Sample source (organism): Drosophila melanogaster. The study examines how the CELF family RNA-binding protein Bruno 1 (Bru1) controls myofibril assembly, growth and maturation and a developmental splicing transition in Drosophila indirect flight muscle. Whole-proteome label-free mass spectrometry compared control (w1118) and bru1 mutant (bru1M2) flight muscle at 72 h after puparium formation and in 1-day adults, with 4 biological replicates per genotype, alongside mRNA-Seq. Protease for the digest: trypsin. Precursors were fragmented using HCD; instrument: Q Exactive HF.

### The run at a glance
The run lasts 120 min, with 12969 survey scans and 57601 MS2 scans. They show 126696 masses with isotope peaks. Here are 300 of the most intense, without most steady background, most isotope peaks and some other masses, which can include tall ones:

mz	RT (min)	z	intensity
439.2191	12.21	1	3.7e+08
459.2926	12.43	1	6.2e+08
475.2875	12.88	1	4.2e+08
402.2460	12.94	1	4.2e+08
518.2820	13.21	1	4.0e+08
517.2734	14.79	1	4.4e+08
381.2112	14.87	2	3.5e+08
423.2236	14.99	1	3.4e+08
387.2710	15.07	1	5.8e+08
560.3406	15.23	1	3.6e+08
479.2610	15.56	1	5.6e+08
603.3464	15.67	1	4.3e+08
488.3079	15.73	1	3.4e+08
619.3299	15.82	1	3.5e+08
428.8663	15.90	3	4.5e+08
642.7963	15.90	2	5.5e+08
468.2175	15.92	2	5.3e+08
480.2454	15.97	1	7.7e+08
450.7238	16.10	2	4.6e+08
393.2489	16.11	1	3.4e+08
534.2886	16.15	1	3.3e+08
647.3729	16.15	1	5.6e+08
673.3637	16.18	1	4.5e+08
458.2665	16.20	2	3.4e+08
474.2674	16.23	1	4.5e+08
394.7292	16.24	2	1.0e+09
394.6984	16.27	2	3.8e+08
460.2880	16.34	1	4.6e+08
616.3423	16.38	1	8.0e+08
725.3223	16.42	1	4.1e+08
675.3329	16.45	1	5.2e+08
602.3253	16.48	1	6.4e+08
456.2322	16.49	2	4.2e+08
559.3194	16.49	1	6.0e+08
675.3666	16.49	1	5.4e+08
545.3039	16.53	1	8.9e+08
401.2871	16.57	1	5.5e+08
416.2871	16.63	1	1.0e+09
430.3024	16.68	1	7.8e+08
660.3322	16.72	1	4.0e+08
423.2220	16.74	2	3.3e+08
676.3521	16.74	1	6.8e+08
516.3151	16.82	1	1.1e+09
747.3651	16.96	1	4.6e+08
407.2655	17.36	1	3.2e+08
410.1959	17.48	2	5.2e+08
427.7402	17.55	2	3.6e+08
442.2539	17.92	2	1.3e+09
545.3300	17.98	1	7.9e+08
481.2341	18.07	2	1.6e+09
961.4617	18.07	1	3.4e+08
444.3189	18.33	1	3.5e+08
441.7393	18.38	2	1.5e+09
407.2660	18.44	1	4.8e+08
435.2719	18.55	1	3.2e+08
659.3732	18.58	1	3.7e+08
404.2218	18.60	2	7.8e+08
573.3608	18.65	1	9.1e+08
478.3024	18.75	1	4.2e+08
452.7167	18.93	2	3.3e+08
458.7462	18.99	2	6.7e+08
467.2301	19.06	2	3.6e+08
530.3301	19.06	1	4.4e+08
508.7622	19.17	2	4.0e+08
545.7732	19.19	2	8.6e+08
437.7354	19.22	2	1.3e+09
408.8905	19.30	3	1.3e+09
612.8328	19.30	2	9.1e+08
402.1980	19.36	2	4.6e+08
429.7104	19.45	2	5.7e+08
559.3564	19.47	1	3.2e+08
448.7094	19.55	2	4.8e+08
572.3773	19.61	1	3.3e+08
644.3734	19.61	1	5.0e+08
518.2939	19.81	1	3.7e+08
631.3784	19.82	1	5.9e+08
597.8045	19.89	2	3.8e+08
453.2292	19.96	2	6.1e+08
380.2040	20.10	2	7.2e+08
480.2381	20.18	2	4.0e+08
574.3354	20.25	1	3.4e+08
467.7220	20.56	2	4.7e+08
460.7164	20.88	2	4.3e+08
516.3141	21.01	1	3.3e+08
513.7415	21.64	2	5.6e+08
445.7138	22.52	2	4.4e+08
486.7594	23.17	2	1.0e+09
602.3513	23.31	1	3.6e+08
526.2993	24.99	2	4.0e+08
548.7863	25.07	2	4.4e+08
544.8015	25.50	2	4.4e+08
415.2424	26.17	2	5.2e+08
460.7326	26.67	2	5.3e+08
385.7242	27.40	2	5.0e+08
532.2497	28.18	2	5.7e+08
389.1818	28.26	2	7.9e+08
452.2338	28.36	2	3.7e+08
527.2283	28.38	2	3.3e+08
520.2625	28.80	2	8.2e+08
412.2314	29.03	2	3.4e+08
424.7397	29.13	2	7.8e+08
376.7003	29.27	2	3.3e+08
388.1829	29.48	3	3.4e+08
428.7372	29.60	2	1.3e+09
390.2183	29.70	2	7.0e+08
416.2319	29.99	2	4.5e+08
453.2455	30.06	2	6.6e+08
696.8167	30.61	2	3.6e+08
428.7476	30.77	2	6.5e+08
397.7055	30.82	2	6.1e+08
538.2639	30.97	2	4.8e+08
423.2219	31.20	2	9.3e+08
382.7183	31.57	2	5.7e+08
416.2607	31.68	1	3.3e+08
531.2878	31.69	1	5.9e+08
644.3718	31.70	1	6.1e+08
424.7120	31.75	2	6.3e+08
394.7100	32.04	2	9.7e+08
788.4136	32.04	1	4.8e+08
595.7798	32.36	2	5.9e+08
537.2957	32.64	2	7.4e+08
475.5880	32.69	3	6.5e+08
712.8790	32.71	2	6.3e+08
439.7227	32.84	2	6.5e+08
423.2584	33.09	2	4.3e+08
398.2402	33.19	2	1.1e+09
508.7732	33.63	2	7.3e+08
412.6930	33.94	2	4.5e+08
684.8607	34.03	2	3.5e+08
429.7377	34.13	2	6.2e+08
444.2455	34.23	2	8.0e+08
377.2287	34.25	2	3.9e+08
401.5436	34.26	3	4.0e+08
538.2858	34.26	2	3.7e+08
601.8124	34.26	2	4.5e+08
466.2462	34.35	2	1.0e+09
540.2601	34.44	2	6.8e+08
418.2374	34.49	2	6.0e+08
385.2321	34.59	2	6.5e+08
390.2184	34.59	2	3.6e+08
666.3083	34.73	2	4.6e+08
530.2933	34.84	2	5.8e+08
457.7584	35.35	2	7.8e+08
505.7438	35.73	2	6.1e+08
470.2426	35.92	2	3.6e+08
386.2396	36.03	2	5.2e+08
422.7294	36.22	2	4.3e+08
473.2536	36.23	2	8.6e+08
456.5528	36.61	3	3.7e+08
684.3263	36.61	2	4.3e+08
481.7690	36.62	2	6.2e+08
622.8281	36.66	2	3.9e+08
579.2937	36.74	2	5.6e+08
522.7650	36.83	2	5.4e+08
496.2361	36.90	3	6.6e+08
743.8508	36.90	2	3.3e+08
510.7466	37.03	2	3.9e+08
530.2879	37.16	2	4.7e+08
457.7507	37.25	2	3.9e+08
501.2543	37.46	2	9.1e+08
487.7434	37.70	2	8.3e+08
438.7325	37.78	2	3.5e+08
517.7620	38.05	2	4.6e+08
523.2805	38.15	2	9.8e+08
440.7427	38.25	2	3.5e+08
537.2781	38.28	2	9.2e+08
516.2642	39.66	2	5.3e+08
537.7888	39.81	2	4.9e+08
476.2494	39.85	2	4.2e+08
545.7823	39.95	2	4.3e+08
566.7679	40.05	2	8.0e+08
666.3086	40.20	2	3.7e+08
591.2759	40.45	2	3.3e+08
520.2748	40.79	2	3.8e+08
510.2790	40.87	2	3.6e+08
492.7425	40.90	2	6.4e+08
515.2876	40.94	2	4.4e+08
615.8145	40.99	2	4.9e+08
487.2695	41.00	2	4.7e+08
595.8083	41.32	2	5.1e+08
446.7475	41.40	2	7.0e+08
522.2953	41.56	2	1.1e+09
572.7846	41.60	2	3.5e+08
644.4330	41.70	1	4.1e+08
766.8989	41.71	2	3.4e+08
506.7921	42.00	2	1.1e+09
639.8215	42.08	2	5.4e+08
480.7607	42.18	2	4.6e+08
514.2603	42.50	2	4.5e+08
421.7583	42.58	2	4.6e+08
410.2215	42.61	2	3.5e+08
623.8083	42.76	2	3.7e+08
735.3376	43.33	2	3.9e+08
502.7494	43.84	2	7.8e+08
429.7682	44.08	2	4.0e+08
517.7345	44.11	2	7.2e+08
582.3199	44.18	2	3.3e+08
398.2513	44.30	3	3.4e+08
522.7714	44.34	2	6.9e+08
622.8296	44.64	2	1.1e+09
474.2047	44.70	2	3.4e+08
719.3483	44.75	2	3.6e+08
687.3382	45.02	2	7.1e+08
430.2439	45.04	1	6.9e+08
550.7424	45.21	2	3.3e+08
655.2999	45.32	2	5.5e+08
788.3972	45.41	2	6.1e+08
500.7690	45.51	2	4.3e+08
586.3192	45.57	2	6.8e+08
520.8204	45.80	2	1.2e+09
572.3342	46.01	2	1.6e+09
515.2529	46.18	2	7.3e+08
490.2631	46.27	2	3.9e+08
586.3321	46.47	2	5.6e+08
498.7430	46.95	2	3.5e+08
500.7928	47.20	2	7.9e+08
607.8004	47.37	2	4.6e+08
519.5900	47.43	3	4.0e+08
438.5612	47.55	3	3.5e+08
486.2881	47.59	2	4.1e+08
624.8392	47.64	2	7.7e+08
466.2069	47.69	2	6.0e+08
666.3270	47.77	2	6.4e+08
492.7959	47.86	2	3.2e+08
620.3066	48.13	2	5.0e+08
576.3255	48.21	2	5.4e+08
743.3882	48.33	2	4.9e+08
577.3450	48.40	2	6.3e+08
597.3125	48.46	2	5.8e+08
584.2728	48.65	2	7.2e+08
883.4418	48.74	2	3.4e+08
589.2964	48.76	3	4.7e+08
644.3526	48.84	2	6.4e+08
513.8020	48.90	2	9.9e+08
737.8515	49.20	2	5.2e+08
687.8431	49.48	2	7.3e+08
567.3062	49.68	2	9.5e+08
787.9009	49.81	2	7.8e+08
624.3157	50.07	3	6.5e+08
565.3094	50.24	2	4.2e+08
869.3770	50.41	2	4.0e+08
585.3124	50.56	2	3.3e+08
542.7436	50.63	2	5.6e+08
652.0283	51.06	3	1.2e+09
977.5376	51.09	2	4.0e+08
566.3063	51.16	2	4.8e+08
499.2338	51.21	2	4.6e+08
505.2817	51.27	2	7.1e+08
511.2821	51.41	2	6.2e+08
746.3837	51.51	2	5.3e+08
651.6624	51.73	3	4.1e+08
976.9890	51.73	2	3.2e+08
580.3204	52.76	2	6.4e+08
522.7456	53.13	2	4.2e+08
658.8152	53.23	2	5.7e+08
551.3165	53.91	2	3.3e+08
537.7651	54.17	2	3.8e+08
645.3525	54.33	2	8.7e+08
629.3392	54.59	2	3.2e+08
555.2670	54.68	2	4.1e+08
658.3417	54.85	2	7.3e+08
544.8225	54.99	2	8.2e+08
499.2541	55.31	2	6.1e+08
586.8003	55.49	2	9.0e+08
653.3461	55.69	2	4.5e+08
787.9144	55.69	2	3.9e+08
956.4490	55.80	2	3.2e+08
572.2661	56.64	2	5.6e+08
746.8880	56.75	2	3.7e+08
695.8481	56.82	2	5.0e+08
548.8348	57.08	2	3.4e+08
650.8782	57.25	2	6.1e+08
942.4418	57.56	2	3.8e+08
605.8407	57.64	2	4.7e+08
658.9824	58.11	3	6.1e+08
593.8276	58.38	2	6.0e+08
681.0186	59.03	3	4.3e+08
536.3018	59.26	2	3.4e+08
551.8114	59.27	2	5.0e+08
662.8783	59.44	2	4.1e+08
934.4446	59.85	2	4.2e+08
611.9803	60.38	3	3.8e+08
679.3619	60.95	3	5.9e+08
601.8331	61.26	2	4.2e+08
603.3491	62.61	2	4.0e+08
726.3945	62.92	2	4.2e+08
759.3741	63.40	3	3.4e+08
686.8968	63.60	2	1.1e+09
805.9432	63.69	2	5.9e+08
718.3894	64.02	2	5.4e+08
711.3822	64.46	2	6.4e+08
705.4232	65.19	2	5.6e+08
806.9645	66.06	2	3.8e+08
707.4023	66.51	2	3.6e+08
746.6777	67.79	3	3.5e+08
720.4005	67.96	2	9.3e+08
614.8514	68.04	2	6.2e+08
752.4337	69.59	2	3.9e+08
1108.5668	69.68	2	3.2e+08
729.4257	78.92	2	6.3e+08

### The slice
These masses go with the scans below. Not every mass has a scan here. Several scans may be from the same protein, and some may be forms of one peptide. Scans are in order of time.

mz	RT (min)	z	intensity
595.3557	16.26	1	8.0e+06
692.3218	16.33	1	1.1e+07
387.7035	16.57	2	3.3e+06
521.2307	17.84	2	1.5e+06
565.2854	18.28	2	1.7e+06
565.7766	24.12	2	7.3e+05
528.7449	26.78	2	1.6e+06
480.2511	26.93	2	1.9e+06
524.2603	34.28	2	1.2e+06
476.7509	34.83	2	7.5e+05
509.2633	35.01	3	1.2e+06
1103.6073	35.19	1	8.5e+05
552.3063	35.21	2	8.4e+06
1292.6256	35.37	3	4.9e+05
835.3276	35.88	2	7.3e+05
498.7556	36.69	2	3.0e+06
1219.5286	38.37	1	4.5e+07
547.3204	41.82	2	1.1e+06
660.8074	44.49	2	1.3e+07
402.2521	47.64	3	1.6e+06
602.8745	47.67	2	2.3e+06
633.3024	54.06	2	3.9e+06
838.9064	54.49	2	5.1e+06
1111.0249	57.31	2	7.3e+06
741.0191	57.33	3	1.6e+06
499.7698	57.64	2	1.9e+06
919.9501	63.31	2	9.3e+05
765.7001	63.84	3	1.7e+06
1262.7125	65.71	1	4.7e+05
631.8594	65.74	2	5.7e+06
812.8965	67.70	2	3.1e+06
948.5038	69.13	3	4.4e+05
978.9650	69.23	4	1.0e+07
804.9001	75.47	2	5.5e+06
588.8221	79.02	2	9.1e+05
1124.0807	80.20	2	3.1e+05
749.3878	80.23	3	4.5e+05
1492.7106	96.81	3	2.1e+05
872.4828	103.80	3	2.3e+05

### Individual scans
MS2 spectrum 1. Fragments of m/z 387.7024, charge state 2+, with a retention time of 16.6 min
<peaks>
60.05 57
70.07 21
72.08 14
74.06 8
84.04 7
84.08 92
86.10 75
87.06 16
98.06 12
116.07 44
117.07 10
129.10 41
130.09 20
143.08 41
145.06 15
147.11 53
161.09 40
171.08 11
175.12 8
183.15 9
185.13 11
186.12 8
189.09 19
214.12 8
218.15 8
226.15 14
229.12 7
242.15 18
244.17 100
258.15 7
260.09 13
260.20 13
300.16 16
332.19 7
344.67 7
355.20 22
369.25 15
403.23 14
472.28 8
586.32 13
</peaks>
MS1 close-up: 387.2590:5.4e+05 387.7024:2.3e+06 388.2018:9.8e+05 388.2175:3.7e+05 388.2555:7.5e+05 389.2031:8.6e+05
Fragment annotation: y1 +K 147.11 | y2 +P 244.17 | y4 +VE 472.28 | y5 +N 586.32 | b2 +ST 189.09 | y1-H2O 129.10 | y1-NH3 130.09 | y2-H2O 226.15 | y3-H2O 355.20 | b2-H2O 171.08 | a1 60.05 | a2 161.09 | int NV-CO 186.12 | int NV 214.12 | int VE 229.12 | immonium P 70.07 | immonium V 72.08 | immonium T 74.06 | immonium E-H2O 84.04 | immonium K-NH3 84.08 | immonium N 87.06
Best hit: STNVEPK (almost certain, 98%)
Protein: (S)-3-amino-2-methylpropionate transaminase (Gabat, Q8MYV0)

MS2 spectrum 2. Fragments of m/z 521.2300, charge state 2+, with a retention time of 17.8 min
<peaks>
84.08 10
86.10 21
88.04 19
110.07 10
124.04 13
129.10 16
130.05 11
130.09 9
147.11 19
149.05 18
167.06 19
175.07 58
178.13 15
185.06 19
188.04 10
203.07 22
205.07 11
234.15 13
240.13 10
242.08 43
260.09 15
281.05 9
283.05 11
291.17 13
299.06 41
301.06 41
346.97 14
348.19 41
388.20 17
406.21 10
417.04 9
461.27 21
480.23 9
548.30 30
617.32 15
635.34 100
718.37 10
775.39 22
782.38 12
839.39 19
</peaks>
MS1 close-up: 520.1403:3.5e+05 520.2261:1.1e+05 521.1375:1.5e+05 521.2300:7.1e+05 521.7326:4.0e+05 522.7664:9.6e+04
Fragment annotation: y1 +K 147.11 | y2 +S 234.15 | y3 +G 291.17 | y4 +G 348.19 | y5 +L 461.27 | y6 +S 548.30 | y7 +S 635.34 | y8 +M(+15.99) 782.38 | y9 +G 839.39 | b2 +DS 203.07 | b3 +G 260.09 | y1-H2O 129.10 | y1-NH3 130.09 | y7-H2O 617.32 | y8-CH4SO 718.37 | y9-CH4SO 775.39 | b2-H2O 185.06 | b3-H2O 242.08 | a1 88.04 | a2 175.07 | int GM(+15.99) 205.07 | immonium K-NH3 84.08 | immonium L/I 86.10
Best hit: DSGM(+15.99)SSLGGSK (almost certain, 99%)
Protein: Mitochondrial import receptor subunit TOM22 homolog (mge, Q9VZL1)

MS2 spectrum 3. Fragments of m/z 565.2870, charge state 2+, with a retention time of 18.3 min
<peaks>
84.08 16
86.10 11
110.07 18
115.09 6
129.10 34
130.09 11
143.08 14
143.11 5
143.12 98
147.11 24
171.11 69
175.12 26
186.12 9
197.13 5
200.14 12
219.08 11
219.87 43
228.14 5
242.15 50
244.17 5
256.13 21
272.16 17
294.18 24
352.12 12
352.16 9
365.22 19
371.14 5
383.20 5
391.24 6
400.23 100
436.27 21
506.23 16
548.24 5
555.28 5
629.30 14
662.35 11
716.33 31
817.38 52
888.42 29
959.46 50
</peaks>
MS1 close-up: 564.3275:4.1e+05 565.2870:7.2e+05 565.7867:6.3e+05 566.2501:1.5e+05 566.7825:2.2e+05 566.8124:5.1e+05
Fragment annotation: y1 +R 175.12 | y3 +PQ 400.23 | y5 +ND 629.30 | y6 +S 716.33 | y7 +T 817.38 | y8 +A 888.42 | y9 +A 959.46 | b2 +AV 171.11 | b3 +A 242.15 | y3-NH3 383.20 | a2 143.12 | int AA-CO 115.09 | int AA 143.08
Best hit: AVAATSNDPQR (almost certain, 99%)
Protein: Mitochondrial import receptor subunit TOM22 homolog (mge, Q9VZL1)

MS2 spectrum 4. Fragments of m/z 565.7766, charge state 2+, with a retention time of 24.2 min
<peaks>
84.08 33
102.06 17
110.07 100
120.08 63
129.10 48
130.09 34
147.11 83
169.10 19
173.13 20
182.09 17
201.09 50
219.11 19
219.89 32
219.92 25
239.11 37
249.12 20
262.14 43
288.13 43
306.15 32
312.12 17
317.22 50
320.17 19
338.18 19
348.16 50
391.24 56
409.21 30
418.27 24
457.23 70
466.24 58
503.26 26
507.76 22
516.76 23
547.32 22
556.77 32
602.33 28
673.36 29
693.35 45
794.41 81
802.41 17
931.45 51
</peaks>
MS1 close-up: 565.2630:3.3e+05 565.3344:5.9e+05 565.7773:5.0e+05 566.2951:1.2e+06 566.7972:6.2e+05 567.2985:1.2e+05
Fragment annotation: y4 503.26 | y5 +V 602.33 | y6 +A 673.36 | y7 +E 802.41 | y8 +E 931.45 | y8^2 466.24 | y8-H2O^2 457.23 | b2-H2O 182.09 | b3-NH3 312.12 | parent-H2O^2 556.77 | immonium E 102.06
Best hit: QAEEAVEQAR (almost certain, 99%)
Protein: Fas-associated factor (Faf2, O77047)

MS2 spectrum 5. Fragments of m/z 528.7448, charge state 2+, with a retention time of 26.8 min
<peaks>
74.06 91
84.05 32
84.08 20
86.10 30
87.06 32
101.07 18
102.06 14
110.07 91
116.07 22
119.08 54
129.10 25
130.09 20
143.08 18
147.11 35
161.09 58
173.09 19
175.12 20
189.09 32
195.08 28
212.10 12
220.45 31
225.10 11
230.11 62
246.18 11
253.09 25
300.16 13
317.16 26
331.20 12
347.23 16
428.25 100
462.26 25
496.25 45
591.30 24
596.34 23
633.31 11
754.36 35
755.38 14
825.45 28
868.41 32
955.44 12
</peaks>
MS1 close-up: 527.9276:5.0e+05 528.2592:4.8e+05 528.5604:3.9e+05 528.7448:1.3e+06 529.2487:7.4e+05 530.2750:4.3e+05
Fragment annotation: y1 +K 147.11 | y2 +V 246.18 | y3 +T 347.23 | y4 +D 462.26 | y5 +E 591.30 | y6 +Y 754.36 | y7 +N 868.41 | y8 +S 955.44 | b2 +TS 189.09 | y1-H2O 129.10 | y1-NH3 130.09 | a1 74.06 | a2 161.09 | immonium E-H2O 84.05 | immonium K-NH3 84.08 | immonium N 87.06 | immonium E 102.06
Best hit: TSNYEDTVK (almost certain, 99%)
Protein: Probable phosphorylase b kinase regulatory subunit beta (CG8475, Q9VLS1)

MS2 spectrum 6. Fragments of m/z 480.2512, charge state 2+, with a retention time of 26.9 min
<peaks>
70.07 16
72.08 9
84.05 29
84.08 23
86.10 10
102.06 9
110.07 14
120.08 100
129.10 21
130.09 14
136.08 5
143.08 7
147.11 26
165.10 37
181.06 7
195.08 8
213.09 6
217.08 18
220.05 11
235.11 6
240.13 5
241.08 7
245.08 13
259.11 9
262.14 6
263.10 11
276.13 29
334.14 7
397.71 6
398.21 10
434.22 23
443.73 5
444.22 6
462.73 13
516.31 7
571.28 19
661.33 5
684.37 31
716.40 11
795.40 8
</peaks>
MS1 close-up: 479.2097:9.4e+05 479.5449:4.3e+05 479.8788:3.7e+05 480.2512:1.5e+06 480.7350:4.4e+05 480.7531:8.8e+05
Fragment annotation: y1 +K 147.11 | y4 +TGE 434.22 | y5 +H 571.28 | y6 +L 684.37 | b2 +FQ 276.13 | y1-H2O 129.10 | y1-NH3 130.09 | y7-NH3 795.40 | y7-H2O^2 397.71 | y7-NH3^2 398.21 | b2-NH3 259.11 | immonium E-H2O 84.05 | immonium K-NH3 84.08 | immonium L/I 86.10 | immonium E 102.06 | immonium H 110.07 | immonium F 120.08
Best hit: FQLHTGEK (almost certain, 99%)
Protein: Probable phosphorylase b kinase regulatory subunit beta (CG8475, Q9VLS1)

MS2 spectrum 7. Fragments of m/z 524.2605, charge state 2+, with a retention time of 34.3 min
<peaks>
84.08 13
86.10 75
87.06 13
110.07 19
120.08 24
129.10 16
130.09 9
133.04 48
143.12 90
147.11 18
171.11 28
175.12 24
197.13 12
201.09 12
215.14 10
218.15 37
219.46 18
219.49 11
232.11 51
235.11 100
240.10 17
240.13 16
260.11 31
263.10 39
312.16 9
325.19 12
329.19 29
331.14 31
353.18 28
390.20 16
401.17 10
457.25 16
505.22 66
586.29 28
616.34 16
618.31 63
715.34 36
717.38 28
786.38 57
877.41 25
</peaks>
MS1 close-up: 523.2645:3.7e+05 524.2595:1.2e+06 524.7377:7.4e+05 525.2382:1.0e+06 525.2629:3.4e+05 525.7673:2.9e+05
Fragment annotation: y1 +K 147.11 | y2 +A 218.15 | y4 +GD 390.20 | y5 +N(+0.98) 505.22 | y6 +I 618.31 | y7 +V 717.38 | y8 +C(+57.02) 877.41 | b2 +AV 171.11 | b3 +C(+57.02) 331.14 | b7 715.34 | y1-H2O 129.10 | y1-NH3 130.09 | a2 143.12 | int VC(+57.02)-CO 232.11 | int VC(+57.02) 260.11 | int IN(+0.98)GD 401.17 | immonium K-NH3 84.08 | immonium L/I 86.10 | immonium C(cam) 133.04
Best hit: AVC(+57.02)VIN(+0.98)GDAK (almost certain, 99%)
Protein: Superoxide dismutase [Cu-Zn] (Sod1, P61851)

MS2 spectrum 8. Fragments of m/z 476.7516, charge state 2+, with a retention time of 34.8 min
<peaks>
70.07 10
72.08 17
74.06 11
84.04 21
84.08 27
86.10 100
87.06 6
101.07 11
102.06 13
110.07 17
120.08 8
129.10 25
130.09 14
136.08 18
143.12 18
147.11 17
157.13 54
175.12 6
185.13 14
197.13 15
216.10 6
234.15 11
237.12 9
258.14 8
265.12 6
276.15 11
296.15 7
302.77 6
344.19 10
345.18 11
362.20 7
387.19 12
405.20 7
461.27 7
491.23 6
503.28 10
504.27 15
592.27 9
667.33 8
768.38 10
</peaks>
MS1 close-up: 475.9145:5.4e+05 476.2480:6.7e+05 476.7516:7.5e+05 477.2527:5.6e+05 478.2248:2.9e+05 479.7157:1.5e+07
Fragment annotation: y1 +K 147.11 | y2 +E 276.15 | y3 +E 405.20 | y4 +V 504.27 | y5 +Y 667.33 | y6 +T 768.38 | b2 +AL 185.13 | y1-H2O 129.10 | y1-NH3 130.09 | y2-H2O 258.14 | y3-H2O 387.19 | a2 157.13 | int TY-CO 237.12 | int TY 265.12 | immonium V 72.08 | immonium T 74.06 | immonium E-H2O 84.04 | immonium K-NH3 84.08 | immonium L/I 86.10 | immonium E 102.06 | immonium Y 136.08
Best hit: ALTYVEEK (almost certain, 99%)
Protein: Probable phosphorylase b kinase regulatory subunit beta (CG8475, Q9VLS1)

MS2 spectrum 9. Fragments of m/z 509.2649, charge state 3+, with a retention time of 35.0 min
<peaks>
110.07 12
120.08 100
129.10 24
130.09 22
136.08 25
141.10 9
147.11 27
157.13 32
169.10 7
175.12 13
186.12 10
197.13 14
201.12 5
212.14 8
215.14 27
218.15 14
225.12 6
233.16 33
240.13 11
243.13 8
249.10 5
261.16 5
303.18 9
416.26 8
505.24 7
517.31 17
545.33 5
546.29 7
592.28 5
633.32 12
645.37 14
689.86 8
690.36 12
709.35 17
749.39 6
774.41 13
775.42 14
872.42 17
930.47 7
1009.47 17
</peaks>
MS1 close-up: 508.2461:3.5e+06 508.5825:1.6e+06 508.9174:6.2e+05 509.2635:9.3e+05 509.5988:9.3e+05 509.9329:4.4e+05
Fragment annotation: y1 +K 147.11 | y5 546.29 | y6 +Y 709.35 | y7 +Y 872.42 | y8 +H 1009.47 | y8^2 505.24 | y10^2 +AK(+57.02) 633.32 | y11^2 +L 689.86 | b2 +FL 261.16 | b4 +AK(+57.02) 517.31 | y1-H2O 129.10 | y1-NH3 130.09 | a2 233.16 | immonium H 110.07 | immonium F 120.08 | immonium Y 136.08 | y11^2 M+1 690.36
Best hit: FLAK(+57.02)HYYNEGVK (more likely than not, 75%)
Protein: MICOS complex subunit MIC13 homolog QIL1 (QIL1, Q9VVH3), if the peptide is right

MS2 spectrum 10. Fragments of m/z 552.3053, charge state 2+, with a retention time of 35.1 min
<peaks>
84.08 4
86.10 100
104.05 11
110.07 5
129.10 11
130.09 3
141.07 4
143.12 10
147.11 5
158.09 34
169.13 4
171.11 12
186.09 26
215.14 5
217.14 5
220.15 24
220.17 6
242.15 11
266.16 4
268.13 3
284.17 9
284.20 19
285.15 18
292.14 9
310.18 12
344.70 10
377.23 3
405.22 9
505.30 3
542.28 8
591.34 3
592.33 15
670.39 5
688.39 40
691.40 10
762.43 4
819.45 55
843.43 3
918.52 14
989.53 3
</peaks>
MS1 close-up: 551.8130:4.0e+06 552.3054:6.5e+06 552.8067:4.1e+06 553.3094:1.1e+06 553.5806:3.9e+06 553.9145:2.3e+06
Fragment annotation: y1 +K 147.11 | y5 505.30 | y6 +S 592.33 | y7 +V 691.40 | y8 +A 762.43 | y9 +G 819.45 | y10 +V 918.52 | b2 +NA 186.09 | b3 +V 285.15 | y1-H2O 129.10 | y1-NH3 130.09 | b3-NH3 268.13 | a2 158.09 | immonium K-NH3 84.08
Best hit: NAVGAVSSATVK (almost certain, 99%)
Protein: Mitochondrial import receptor subunit TOM22 homolog (mge, Q9VZL1)

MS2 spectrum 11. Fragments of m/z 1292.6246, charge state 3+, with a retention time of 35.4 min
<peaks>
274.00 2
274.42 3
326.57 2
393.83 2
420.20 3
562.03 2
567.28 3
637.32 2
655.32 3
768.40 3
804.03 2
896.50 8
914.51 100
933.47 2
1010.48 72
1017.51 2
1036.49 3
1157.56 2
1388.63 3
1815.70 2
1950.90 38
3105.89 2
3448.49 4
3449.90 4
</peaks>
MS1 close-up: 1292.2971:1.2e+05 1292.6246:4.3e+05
Fragment annotation: -
Best hit: no peptide assigned

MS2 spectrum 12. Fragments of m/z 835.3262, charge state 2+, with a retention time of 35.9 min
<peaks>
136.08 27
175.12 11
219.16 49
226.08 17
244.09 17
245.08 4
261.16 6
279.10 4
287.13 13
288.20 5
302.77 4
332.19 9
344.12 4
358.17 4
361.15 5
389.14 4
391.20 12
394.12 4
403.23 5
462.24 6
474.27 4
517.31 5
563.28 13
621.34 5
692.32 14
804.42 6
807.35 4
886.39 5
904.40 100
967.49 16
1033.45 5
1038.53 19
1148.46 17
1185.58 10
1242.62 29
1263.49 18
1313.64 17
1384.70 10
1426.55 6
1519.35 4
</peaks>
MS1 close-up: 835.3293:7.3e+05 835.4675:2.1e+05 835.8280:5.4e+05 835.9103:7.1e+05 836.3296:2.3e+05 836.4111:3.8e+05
Fragment annotation: y1 +R 175.12 | y3 +SE 391.20 | y4 +A 462.24 | y5 +T 563.28 | y6 +E 692.32 | y7 +D 807.35 | y8 +P 904.40 | y9 +E 1033.45 | y10 +D 1148.46 | y11 +D 1263.49 | y12 +Y 1426.55 | b2 +EN 244.09 | y2-NH3 287.13 | y8-H2O 886.39 | b2-H2O 226.08 | b3-H2O 389.14 | int DE 245.08 | int YD 279.10 | int YDD 394.12 | immonium Y 136.08
Best hit: ENYDDEPDETASER (almost certain, 99%)
Protein: Mitochondrial import receptor subunit TOM22 homolog (mge, Q9VZL1)

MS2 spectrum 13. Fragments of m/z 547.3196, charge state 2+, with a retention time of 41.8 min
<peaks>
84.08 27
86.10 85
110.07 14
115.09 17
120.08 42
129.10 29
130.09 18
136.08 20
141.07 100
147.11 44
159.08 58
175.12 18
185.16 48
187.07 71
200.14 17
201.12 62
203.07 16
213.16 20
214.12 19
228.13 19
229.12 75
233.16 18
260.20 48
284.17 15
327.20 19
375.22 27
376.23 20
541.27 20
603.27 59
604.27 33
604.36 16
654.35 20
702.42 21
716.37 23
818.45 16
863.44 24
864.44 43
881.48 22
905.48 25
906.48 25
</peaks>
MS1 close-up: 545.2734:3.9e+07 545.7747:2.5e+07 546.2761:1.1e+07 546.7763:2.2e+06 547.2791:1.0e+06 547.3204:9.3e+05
Fragment annotation: y1 +K 147.11 | y2 +H 284.17 | y5 +AGE 541.27 | y6 +L 654.35 | y8 +NL 881.48 | b2 +LV 213.16 | b3 +N 327.20 | y1-H2O 129.10 | y1-NH3 130.09 | y7-H2O^2 375.22 | a2 185.16 | immonium K-NH3 84.08 | immonium L/I 86.10 | immonium H 110.07
Best hit: LVNLLAGEHK (almost certain, 99%)
Protein: IP05783p (GstE9-RA, D8FT08)

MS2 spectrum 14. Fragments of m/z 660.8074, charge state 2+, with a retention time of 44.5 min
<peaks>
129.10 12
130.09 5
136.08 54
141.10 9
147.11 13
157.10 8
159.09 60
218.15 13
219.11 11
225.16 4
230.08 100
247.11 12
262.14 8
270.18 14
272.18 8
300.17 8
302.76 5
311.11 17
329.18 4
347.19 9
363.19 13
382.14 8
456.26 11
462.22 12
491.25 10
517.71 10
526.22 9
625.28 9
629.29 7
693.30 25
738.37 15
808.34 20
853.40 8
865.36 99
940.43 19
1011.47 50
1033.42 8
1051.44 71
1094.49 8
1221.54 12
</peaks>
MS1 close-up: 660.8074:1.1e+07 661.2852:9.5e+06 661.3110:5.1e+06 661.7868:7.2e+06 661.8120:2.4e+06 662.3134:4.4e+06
Fragment annotation: y1 +K 147.11 | y2 +D 262.14 | y3 +T 363.19 | y4 +Q 491.25 | y6 +SD 693.30 | y7 +D 808.34 | y8 +G 865.36 | y9 +W 1051.44 | y9^2 526.22 | y11 +GI 1221.54 | b2 +VG 157.10 | b3 +I 270.18 | b4 +W 456.26 | y1-NH3 130.09 | y9-H2O 1033.42 | y9-NH3^2 517.71 | b9-H2O 940.43 | a2 129.10 | int IW-CO 272.18 | int IW 300.17 | immonium W 159.09
Best hit: VGIWGDSDQTDK (almost certain, 99%)
Protein: MICOS complex subunit MIC13 homolog QIL1 (QIL1, Q9VVH3)
Further peaks fit a co-eluting peptide: YM(+15.99)ASDLYDEAK (2+, m/z 661.28): y2 218.15 | b2 311.11 | y3 347.19 | b3 382.14 | y4 462.22 | y5 625.28 | y6 738.37 | y7 853.40 | y9 1011.47

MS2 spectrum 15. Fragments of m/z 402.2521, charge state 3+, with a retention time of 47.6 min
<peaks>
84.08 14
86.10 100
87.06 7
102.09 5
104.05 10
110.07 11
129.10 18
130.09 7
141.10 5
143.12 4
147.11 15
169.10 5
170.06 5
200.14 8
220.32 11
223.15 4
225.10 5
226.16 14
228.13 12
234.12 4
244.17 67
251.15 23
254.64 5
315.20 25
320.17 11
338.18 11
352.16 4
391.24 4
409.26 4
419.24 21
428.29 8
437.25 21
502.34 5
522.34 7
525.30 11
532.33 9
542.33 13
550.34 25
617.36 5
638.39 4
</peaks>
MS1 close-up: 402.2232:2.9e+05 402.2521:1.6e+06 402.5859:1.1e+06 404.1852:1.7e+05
Fragment annotation: y1 +K 147.11 | y2 +P 244.17 | y3 +A 315.20 | y4 +I 428.29 | y5 +N 542.33 | b2 +LH 251.15 | b3 +S 338.18 | b4 +V 437.25 | b5 +L 550.34 | y1-H2O 129.10 | y1-NH3 130.09 | y2-H2O 226.16 | y5-NH3 525.30 | y6-NH3 638.39 | b3-H2O 320.17 | b4-H2O 419.24 | b5-H2O 532.33 | a2 223.15 | a4 409.26 | a5 522.34 | int AP-CO 141.10 | int AP 169.10 | int LN-CO 200.14 | int HS 225.10 | int LN 228.13 | immonium K-NH3 84.08 | immonium L/I 86.10 | immonium N 87.06 | immonium H 110.07
Best hit: LHSVLLNIAPK (almost certain, 99%)
Protein: (S)-3-amino-2-methylpropionate transaminase (Gabat, Q8MYV0)

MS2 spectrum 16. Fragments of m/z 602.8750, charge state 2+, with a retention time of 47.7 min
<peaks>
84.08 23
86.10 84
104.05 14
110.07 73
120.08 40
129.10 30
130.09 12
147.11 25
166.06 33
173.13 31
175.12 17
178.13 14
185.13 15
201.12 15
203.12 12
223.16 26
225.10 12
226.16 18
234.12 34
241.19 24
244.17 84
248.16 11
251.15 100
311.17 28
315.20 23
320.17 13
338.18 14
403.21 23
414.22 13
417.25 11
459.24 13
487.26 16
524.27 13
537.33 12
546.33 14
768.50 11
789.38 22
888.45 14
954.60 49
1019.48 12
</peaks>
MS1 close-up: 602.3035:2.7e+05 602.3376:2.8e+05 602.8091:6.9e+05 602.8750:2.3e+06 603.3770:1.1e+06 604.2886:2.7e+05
The same neutral mass as scan 15, in a different charge state and at about the same time. Shared peaks include that scan's b2, b3, y1, y2 and y3.
Fragment annotation: y1 +K 147.11 | y2 +P 244.17 | y3 +A 315.20 | y7 768.50 | y9 +SV 954.60 | y10^2 +H 546.33 | b2 +LH 251.15 | b3 +S 338.18 | y1-H2O 129.10 | y1-NH3 130.09 | y2-H2O 226.16 | y10-H2O^2 537.33 | b3-H2O 320.17 | a2 223.16 | int IA 185.13 | int HS 225.10 | immonium K-NH3 84.08 | immonium L/I 86.10 | immonium H 110.07
Best hit: LHSVLLNIAPK (almost certain, 99%)
Protein: (S)-3-amino-2-methylpropionate transaminase (Gabat, Q8MYV0)

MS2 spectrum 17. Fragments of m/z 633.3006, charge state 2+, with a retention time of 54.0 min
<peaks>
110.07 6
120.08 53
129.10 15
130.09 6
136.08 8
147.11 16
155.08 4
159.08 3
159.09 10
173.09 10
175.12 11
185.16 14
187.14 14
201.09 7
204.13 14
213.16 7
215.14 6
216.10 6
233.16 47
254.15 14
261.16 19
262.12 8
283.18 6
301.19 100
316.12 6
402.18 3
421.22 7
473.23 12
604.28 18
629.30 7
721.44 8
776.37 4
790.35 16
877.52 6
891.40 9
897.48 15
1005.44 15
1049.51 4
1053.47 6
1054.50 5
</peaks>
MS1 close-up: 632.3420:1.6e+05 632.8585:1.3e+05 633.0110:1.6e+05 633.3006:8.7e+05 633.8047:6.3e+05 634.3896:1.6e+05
Fragment annotation: y1 +K 147.11 | y2 +G 204.13 | y3 +P 301.19 | y5 +GD 473.23 | y6 +M 604.28 | y7 +W 790.35 | y8 +T 891.40 | y9 +N 1005.44 | b2 +IF 261.16 | y1-H2O 129.10 | y1-NH3 130.09 | y3-H2O 283.18 | a2 233.16 | int PG 155.08 | int NT 216.10 | int FN 262.12 | int NTW 402.18 | immonium F 120.08 | immonium W 159.09
Best hit: IFNTWMGDPGK (almost certain, 99%)
Protein: (S)-3-amino-2-methylpropionate transaminase (Gabat, Q8MYV0)

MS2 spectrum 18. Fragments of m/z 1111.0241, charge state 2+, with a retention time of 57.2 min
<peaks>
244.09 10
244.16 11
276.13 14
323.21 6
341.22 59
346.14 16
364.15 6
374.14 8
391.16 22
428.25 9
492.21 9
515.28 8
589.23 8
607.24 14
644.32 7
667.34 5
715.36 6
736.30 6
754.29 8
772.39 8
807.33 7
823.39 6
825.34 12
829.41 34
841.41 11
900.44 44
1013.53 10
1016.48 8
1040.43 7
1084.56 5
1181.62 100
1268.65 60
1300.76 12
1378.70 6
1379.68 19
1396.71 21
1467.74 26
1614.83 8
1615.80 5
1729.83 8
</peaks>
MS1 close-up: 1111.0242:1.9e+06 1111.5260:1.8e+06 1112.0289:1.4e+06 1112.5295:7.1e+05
Fragment annotation: y2 +PK 244.16 | y3 +P 341.22 | y4 +S 428.25 | y5 +S 515.28 | y6 +E 644.32 | y7 +A 715.36 | y8 +G 772.39 | y9 +G 829.41 | y10 +A 900.44 | y11 +I 1013.53 | y12 +A 1084.56 | y13 +P 1181.62 | y14 +S 1268.65 | y15 +Q 1396.71 | y16 +A 1467.74 | y17 +F 1614.83 | y18 +D 1729.83 | b3 +DTF 364.15 | b4 +Q 492.21 | b5 +D 607.24 | b7 +FA 825.34 | b9 +QS 1040.43 | y3-H2O 323.21 | y15-H2O 1378.70 | y15-NH3 1379.68 | b3-H2O 346.14 | b5-H2O 589.23 | b6-H2O 736.30 | b7-H2O 807.33 | int QD 244.09 | int FQ 276.13 | int FQD 391.16
Best hit: DTFQDFAQSPAIAGGAESSPPK (almost certain, 99%)
Protein: MICOS complex subunit MIC13 homolog QIL1 (QIL1, Q9VVH3)

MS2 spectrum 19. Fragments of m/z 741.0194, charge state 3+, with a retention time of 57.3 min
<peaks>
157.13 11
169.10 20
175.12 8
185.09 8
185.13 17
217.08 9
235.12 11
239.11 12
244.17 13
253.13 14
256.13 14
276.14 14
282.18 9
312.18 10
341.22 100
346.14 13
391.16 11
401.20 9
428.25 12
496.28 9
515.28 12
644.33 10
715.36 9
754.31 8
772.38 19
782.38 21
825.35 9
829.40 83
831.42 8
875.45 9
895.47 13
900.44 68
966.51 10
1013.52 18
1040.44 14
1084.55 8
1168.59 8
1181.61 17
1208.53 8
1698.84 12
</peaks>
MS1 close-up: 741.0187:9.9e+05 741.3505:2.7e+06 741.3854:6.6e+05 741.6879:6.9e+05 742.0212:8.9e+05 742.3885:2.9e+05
The same neutral mass as scan 18, at another charge and at about the same time. The peaks in common include that scan's y6, y7, y8, y9, y10, y11, y12 and y13.
Fragment annotation: y2 +PK 244.17 | y3 +P 341.22 | y4 +S 428.25 | y5 +S 515.28 | y6 +E 644.33 | y7 +A 715.36 | y8 +G 772.38 | y9 +G 829.40 | y10 +A 900.44 | y11 +I 1013.52 | y12 +A 1084.55 | y13 +P 1181.61 | b2 +DT 217.08 | b6 754.31 | b7 +A 825.35 | b9 +QS 1040.44 | b11 +PA 1208.53 | b3-H2O 346.14 | int AI-CO 157.13 | int PA 169.10 | int SP 185.09 | int AI 185.13 | int SPA 256.13 | int FQ 276.14 | int PAI 282.18 | int FQD 391.16
Best hit: DTFQDFAQSPAIAGGAESSPPK (almost certain, 99%)
Protein: MICOS complex subunit MIC13 homolog QIL1 (QIL1, Q9VVH3)

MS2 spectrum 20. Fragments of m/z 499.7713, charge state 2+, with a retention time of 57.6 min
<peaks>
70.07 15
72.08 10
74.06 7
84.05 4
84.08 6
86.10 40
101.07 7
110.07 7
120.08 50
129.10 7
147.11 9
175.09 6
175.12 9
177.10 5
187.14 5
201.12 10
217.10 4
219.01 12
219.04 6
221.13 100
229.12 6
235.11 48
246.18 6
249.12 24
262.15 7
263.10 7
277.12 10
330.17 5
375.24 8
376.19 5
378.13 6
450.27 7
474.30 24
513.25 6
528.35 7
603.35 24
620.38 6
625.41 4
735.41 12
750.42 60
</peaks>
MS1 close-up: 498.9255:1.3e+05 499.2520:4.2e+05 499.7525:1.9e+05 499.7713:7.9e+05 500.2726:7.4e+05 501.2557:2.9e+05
Fragment annotation: y1 +R 175.12 | y2 +S 262.15 | y3 +L 375.24 | y4 +V 474.30 | y5 +E 603.35 | y6 +F 750.42 | b2 +TF 249.12 | a1 74.06 | a2 221.13 | int LS 201.12 | int EV 229.12 | int FE 277.12 | int FEV 376.19 | immonium V 72.08 | immonium E-H2O 84.05 | immonium L/I 86.10 | immonium F 120.08
Best hit: TFFEVLSR (almost certain, 99%)
Protein: Sulfhydryl oxidase (Alr, C0PVB3)
Further peaks fit a co-eluting peptide: DFDAVGFVK (2+, m/z 499.25): y1 147.11 | y2 246.18 | b2 263.10 | b3 378.13 | y4 450.27 | y6 620.38 | y7 735.41

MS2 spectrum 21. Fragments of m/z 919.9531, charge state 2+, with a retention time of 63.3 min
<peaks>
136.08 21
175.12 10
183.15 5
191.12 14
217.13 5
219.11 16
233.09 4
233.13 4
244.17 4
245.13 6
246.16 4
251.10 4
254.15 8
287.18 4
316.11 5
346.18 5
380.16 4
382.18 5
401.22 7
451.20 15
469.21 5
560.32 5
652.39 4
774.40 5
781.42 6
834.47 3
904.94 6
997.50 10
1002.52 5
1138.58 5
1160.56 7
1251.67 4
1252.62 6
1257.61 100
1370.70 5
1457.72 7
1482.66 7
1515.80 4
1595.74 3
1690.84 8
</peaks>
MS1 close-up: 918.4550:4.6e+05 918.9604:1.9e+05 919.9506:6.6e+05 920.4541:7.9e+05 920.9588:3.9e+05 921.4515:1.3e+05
Fragment annotation: y1 +R 175.12 | y2 +A 246.16 | y7 781.42 | y9 +SE 997.50 | y10 +Y 1160.56 | y11 +P 1257.61 | y12 +L 1370.70 | y13 +S 1457.72 | b2 +AF 219.11 | b3 +Y 382.18 | b4 +S 469.21 | b4-H2O 451.20 | a2 191.12 | int YS-H2O 233.09 | int YS 251.10 | immonium Y 136.08
Best hit: AFYSLPYSETTGYLAR (almost certain, 99%)
Protein: Probable phosphorylase b kinase regulatory subunit beta (CG8475, Q9VLS1)
Further peaks fit a co-eluting peptide: FPIDDSYDIVDSAGVAR (2+, m/z 920.44): b2 245.13 | y6 560.32 | y10 1002.52 | y12 1252.62 | y14 1482.66

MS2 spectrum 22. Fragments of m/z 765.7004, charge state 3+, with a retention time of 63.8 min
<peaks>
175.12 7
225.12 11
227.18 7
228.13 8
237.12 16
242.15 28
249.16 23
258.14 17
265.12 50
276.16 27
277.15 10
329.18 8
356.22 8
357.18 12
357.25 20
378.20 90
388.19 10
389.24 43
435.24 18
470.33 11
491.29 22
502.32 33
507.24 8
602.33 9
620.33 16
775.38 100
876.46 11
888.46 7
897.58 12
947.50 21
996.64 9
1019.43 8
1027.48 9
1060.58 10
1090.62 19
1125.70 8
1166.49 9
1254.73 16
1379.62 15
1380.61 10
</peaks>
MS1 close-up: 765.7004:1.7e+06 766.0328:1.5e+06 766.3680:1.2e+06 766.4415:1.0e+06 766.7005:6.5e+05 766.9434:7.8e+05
Fragment annotation: y1 +R 175.12 | y3 +PY 435.24 | y6 +PNE 775.38 | y6^2 388.19 | y7 +I 888.46 | y11 1379.62 | y17^2 1027.48 | b2 +LQ 242.15 | b2-NH3 225.12 | b9-NH3^2 507.24 | int LGG 228.13
Best hit: LQLGGYFHNDDFIPNEPYR (highly likely, 90%)
Protein: (S)-3-amino-2-methylpropionate transaminase (Gabat, Q8MYV0)
Further peaks fit a co-eluting peptide: LYEEVNTLVLPIK (2+, m/z 765.94): b2 277.15 | y3 357.25 | y4 470.33 | y8 897.58 | y9 996.64 | y11 1254.73

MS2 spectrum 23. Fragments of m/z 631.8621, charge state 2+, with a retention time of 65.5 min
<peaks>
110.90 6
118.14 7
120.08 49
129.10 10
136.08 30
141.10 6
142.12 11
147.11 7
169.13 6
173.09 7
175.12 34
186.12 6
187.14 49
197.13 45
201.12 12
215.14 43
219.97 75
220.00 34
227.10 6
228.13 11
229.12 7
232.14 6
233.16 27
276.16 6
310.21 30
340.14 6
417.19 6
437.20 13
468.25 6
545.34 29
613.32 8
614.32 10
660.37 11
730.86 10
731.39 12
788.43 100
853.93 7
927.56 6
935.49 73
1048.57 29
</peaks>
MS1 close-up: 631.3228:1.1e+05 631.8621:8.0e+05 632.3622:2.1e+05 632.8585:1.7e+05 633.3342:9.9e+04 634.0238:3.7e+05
Fragment annotation: y1 +R 175.12 | y2 +G 232.14 | y5 +SII 545.34 | y6 +D 660.37 | y8 +GA 788.43 | y9 +F 935.49 | y9^2 468.25 | y10 +L 1048.57 | b2 +IT 215.14 | b2-H2O 197.13 | b3-H2O 310.21 | a2 187.14 | int SI 201.12 | immonium F 120.08
Best hit: ITLFGADSIIGR (almost certain, 99%)
Protein: Superoxide dismutase [Cu-Zn] (Sod1, P61851)

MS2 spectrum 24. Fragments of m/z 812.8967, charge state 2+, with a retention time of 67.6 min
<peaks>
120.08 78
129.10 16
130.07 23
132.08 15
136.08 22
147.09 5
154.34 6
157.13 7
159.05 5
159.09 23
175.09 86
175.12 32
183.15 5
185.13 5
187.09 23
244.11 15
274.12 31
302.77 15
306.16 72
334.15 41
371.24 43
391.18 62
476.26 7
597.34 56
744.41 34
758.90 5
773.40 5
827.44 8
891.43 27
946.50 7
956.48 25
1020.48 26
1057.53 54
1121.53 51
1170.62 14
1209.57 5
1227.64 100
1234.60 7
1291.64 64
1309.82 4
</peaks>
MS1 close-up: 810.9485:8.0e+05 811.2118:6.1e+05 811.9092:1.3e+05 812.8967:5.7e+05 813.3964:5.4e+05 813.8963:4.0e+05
Fragment annotation: y1 +R 175.12 | y3 +PV 371.24 | y5 +PE 597.34 | y6 +F 744.41 | y7 +M(+15.99) 891.43 | y8 +E 1020.48 | y9 +T 1121.53 | y10 +L 1234.60 | y11 +G 1291.64 | b2 +FW 334.15 | b3 +G 391.18 | y7-CH4SO 827.44 | y8-CH4SO 956.48 | y9-CH4SO 1057.53 | y10-CH4SO 1170.62 | y11-CH4SO 1227.64 | a2 306.16 | int WG 244.11 | immonium F 120.08 | immonium W 159.09
Best hit: FWGLTEM(+15.99)FPEPVR (almost certain, 99%)
Protein: Mitochondrial import receptor subunit TOM22 homolog (mge, Q9VZL1)

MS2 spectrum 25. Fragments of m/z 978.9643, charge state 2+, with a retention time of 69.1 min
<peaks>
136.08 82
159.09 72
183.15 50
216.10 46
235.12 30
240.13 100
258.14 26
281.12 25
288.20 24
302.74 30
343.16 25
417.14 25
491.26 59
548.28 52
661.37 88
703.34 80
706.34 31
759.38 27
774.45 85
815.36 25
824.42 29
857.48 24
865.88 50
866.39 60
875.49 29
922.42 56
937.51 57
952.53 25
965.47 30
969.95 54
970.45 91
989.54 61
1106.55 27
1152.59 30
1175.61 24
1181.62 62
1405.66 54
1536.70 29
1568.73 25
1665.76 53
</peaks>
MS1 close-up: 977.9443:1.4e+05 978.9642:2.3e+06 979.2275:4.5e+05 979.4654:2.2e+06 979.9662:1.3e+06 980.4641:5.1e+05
Fragment annotation: -
Best hit: none found

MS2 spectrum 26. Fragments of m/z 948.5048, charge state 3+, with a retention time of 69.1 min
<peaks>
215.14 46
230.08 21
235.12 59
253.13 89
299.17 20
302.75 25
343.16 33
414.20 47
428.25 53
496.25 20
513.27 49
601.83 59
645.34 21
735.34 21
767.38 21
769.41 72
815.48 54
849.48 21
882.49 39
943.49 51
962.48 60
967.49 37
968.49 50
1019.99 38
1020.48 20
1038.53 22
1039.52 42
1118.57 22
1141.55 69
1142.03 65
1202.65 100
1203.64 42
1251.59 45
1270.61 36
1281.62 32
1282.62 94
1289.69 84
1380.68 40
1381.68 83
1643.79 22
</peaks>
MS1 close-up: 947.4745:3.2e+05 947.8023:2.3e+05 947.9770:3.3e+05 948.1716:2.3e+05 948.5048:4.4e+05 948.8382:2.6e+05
Fragment annotation: y8 849.48 | y11 +PQQ 1202.65 | y11^2 601.83 | y12 +S 1289.69 | y12^2 645.34 | b8 769.41 | b9 +I 882.49 | b13 1270.61 | int DGIG 343.16
Best hit: VPAETSAIITDDGIGISPQQTAGNVFLK via the M+1 peak (about even, 60%)
Protein: Ubiquitin-fold modifier 1 (Ufm1, A8DYH2), if the peptide is right

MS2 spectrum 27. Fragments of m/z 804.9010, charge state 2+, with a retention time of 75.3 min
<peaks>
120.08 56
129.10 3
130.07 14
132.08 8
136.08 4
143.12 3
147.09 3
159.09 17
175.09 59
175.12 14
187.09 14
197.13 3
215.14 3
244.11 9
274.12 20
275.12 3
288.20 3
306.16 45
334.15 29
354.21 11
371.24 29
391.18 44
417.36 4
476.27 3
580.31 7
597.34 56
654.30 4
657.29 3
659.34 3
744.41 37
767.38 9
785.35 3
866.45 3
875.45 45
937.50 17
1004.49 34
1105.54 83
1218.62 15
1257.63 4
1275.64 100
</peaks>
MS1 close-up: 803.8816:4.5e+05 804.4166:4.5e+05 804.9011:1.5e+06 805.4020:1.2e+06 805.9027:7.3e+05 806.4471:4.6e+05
Against scan 24, the neutral mass is about 15.99 Da lighter. Shared peaks include that scan's b2, b3, y1, y3, y5 and y6. Moved by the same mass: scan 24's y7 to 875.45, y8 to 1004.49, y9 to 1105.54, y10 to 1218.62, y11 to 1275.64.
Fragment annotation: y1 +R 175.12 | y3 +PV 371.24 | y5 +PE 597.34 | y6 +F 744.41 | y7 +M 875.45 | y8 +E 1004.49 | y9 +T 1105.54 | y10 +L 1218.62 | y11 +G 1275.64 | b2 +FW 334.15 | b3 +G 391.18 | y3-NH3 354.21 | y5-NH3 580.31 | y11-H2O 1257.63 | a2 306.16 | int PV 197.13 | int LT 215.14 | int WG 244.11 | immonium F 120.08 | immonium W 159.09
Best hit: FWGLTEMFPEPVR (almost certain, 99%)
Protein: Mitochondrial import receptor subunit TOM22 homolog (mge, Q9VZL1)

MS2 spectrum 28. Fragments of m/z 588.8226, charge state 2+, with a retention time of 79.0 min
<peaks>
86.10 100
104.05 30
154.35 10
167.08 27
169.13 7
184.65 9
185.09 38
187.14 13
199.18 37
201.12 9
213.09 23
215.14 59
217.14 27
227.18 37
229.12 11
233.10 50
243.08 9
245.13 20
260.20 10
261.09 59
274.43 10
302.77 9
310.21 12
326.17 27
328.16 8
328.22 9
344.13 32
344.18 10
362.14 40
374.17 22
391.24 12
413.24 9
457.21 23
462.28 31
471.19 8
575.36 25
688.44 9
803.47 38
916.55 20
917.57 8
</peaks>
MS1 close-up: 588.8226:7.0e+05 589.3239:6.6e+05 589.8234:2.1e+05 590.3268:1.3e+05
Fragment annotation: y2 +LK 260.20 | y3 +M 391.24 | y4 +A 462.28 | y5 +L 575.36 | y6 +L 688.44 | y7 +D 803.47 | y8 +L 916.55 | b2 +EM 261.09 | b3 +L 374.17 | b2-H2O 243.08 | b4-H2O 471.19 | a2 233.10 | int LL-CO 199.18 | int LD-CO 201.12 | int ML-CO 217.14 | int LL 227.18 | int LD 229.12 | int ML 245.13 | int DLLA 413.24 | immonium L/I 86.10 | immonium M 104.05
Best hit: EMLDLLAMLK (almost certain, 99%)
Protein: Probable phosphorylase b kinase regulatory subunit beta (CG8475, Q9VLS1)

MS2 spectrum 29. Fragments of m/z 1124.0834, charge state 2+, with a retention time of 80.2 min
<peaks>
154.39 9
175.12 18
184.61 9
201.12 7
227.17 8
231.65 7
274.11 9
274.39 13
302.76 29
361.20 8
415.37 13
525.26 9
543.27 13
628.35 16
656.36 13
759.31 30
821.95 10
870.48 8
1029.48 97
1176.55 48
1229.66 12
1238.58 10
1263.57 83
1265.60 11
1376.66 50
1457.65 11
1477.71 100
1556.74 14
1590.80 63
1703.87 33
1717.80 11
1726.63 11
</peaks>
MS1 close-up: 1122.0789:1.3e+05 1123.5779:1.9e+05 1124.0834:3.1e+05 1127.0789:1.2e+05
Fragment annotation: y1 +R 175.12 | y9 1029.48 | y10 +F 1176.55 | y11 +S 1263.57 | y12 +L 1376.66 | y13 +T 1477.71 | y14 +L 1590.80 | y15 +L 1703.87 | b6 543.27 | b7 +L 656.36 | b9 +LT 870.48 | b6-H2O 525.26 | int SL 201.12
Best hit: GVDASLLLTLSFPAFASHEDR via the M+1 peak (highly likely, 90%)
Protein: Probable phosphorylase b kinase regulatory subunit beta (CG8475, Q9VLS1)

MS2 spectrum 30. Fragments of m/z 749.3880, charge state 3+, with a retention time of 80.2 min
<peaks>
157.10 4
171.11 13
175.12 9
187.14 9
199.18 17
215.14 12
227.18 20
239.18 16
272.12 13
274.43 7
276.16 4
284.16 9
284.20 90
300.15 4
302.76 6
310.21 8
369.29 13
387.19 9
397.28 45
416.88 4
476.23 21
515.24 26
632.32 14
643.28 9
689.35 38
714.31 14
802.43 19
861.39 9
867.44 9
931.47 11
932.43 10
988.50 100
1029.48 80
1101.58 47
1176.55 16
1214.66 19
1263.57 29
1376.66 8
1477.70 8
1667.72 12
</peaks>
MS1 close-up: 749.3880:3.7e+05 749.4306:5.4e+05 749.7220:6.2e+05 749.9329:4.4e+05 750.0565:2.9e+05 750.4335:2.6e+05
Fragment annotation: y1 +R 175.12 | y5 643.28 | y6 +A 714.31 | y7 +F 861.39 | y8 +A 932.43 | y9 +P 1029.48 | y9^2 515.24 | y10 +F 1176.55 | y11 +S 1263.57 | y12 +L 1376.66 | y13 +T 1477.70 | b2 +GV 157.10 | b3 +D 272.12 | int DASL 387.19
Best hit: GVDASLLLTLSFPAFASHEDR (almost certain, 99%)
Protein: Probable phosphorylase b kinase regulatory subunit beta (CG8475, Q9VLS1)
Further peaks fit a co-eluting peptide: GIILIGEIGGVAEEK (2+, m/z 749.43): b2 171.11 | y2 276.16 | b3 284.20 | b4 397.28 | y4 476.23 | y7 689.35 | y8 802.43 | y9 931.47 | y10 988.50 | y11 1101.58 | y12 1214.66

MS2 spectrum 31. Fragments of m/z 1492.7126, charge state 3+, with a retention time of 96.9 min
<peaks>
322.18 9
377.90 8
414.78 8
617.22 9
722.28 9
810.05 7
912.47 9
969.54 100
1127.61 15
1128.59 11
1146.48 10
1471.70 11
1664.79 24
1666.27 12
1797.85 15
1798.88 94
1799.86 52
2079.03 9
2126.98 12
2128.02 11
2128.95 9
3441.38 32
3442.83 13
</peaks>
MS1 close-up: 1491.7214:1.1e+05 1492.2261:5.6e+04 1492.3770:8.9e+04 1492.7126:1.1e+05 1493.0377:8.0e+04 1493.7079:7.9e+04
Fragment annotation: -
Best hit: no reliable match

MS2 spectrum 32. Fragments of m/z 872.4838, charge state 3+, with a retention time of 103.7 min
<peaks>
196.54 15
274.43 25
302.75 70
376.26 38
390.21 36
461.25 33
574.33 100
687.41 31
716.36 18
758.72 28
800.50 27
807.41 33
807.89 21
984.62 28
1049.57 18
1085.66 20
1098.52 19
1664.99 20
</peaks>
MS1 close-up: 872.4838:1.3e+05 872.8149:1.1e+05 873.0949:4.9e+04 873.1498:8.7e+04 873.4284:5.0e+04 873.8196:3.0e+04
Fragment annotation: y3 +TNR 390.21 | y4 +A 461.25 | y5 +L 574.33 | y6 +L 687.41 | y7 +L 800.50 | y9 +LA 984.62 | y10 +T 1085.66 | b7 716.36
Best hit: VGFTPDVLTDATAELTLALLLATNR (highly likely, 90%)
Protein: Glyoxylate reductase/hydroxypyruvate reductase (CG1236, Q8MR05)

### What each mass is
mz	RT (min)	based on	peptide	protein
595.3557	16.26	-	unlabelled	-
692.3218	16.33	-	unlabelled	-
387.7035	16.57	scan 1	STNVEPK	Gabat
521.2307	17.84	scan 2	DSGM(+15.99)SSLGGSK	mge
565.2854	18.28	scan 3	AVAATSNDPQR	mge
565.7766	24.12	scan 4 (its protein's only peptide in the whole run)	QAEEAVEQAR	Faf2 (rests on one peptide)
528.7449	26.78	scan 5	TSNYEDTVK	CG8475
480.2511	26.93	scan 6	FQLHTGEK	CG8475
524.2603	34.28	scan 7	AVC(+57.02)VIN(+0.98)GDAK	Sod1
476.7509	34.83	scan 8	ALTYVEEK	CG8475
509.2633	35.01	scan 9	FLAK(+57.02)HYYNEGVK (uncertain)	QIL1, if the peptide is right
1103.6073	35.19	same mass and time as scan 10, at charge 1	NAVGAVSSATVK	mge
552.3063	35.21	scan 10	NAVGAVSSATVK	mge
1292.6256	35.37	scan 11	unlabelled	-
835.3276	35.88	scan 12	ENYDDEPDETASER	mge
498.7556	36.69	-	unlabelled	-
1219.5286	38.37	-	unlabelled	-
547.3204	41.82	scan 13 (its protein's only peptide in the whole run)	LVNLLAGEHK	GstE9-RA (rests on one peptide)
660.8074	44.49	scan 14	VGIWGDSDQTDK	QIL1
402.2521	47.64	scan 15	LHSVLLNIAPK	Gabat
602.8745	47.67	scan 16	LHSVLLNIAPK	Gabat
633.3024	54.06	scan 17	IFNTWMGDPGK	Gabat
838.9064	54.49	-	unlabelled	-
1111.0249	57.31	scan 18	DTFQDFAQSPAIAGGAESSPPK	QIL1
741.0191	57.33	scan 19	DTFQDFAQSPAIAGGAESSPPK	QIL1
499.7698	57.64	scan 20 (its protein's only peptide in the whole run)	TFFEVLSR	Alr (rests on one peptide)
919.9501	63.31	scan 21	AFYSLPYSETTGYLAR	CG8475
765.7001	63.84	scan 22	LQLGGYFHNDDFIPNEPYR	Gabat
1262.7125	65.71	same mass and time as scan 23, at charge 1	ITLFGADSIIGR	Sod1
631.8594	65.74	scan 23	ITLFGADSIIGR	Sod1
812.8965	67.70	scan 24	FWGLTEM(+15.99)FPEPVR	mge
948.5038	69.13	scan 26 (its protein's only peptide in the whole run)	VPAETSAIITDDGIGISPQQTAGNVFLK via the M+1 peak (uncertain)	Ufm1, if the peptide is right (rests on one peptide)
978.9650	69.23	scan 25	unlabelled	-
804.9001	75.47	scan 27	FWGLTEMFPEPVR	mge
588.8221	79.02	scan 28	EMLDLLAMLK	CG8475
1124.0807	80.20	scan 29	GVDASLLLTLSFPAFASHEDR via the M+1 peak	CG8475
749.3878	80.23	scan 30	GVDASLLLTLSFPAFASHEDR	CG8475
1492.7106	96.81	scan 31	unlabelled	-
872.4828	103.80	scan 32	VGFTPDVLTDATAELTLALLLATNR	Glyoxylate reductase/hydroxypyruvate reductase (Q8MR05)

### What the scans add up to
- Scans 1, 15, 16, 17 and 22: 4 peptides of (S)-3-amino-2-methylpropionate transaminase (Gabat, Q8MYV0). These scans cover residues 23-29, 131-141 and 346-375 of its 486 residues.
- Scans 2, 3, 10, 12, 24 and 27: 5 peptides of Mitochondrial import receptor subunit TOM22 homolog (mge, Q9VZL1). These scans cover residues 13-23 and 31-80 of its 148 residues.
- Scans 5, 6, 8, 21, 28, 29 and 30: 6 peptides of Probable phosphorylase b kinase regulatory subunit beta (CG8475, Q9VLS1). These scans cover residues 41-49, 154-161, 292-312, 620-629, 689-696 and 1044-1059 of its 1093 residues.
- Scans 7 and 23: 2 peptides of Superoxide dismutase [Cu-Zn] (Sod1, P61851). These scans cover residues 5-14 and 103-114 of its 153 residues.
- Scans 14, 18 and 19: 2 peptides of MICOS complex subunit MIC13 homolog QIL1 (QIL1, Q9VVH3). These scans cover residues 22-33 and 101-122 of its 122 residues. Scan 9 may belong here too.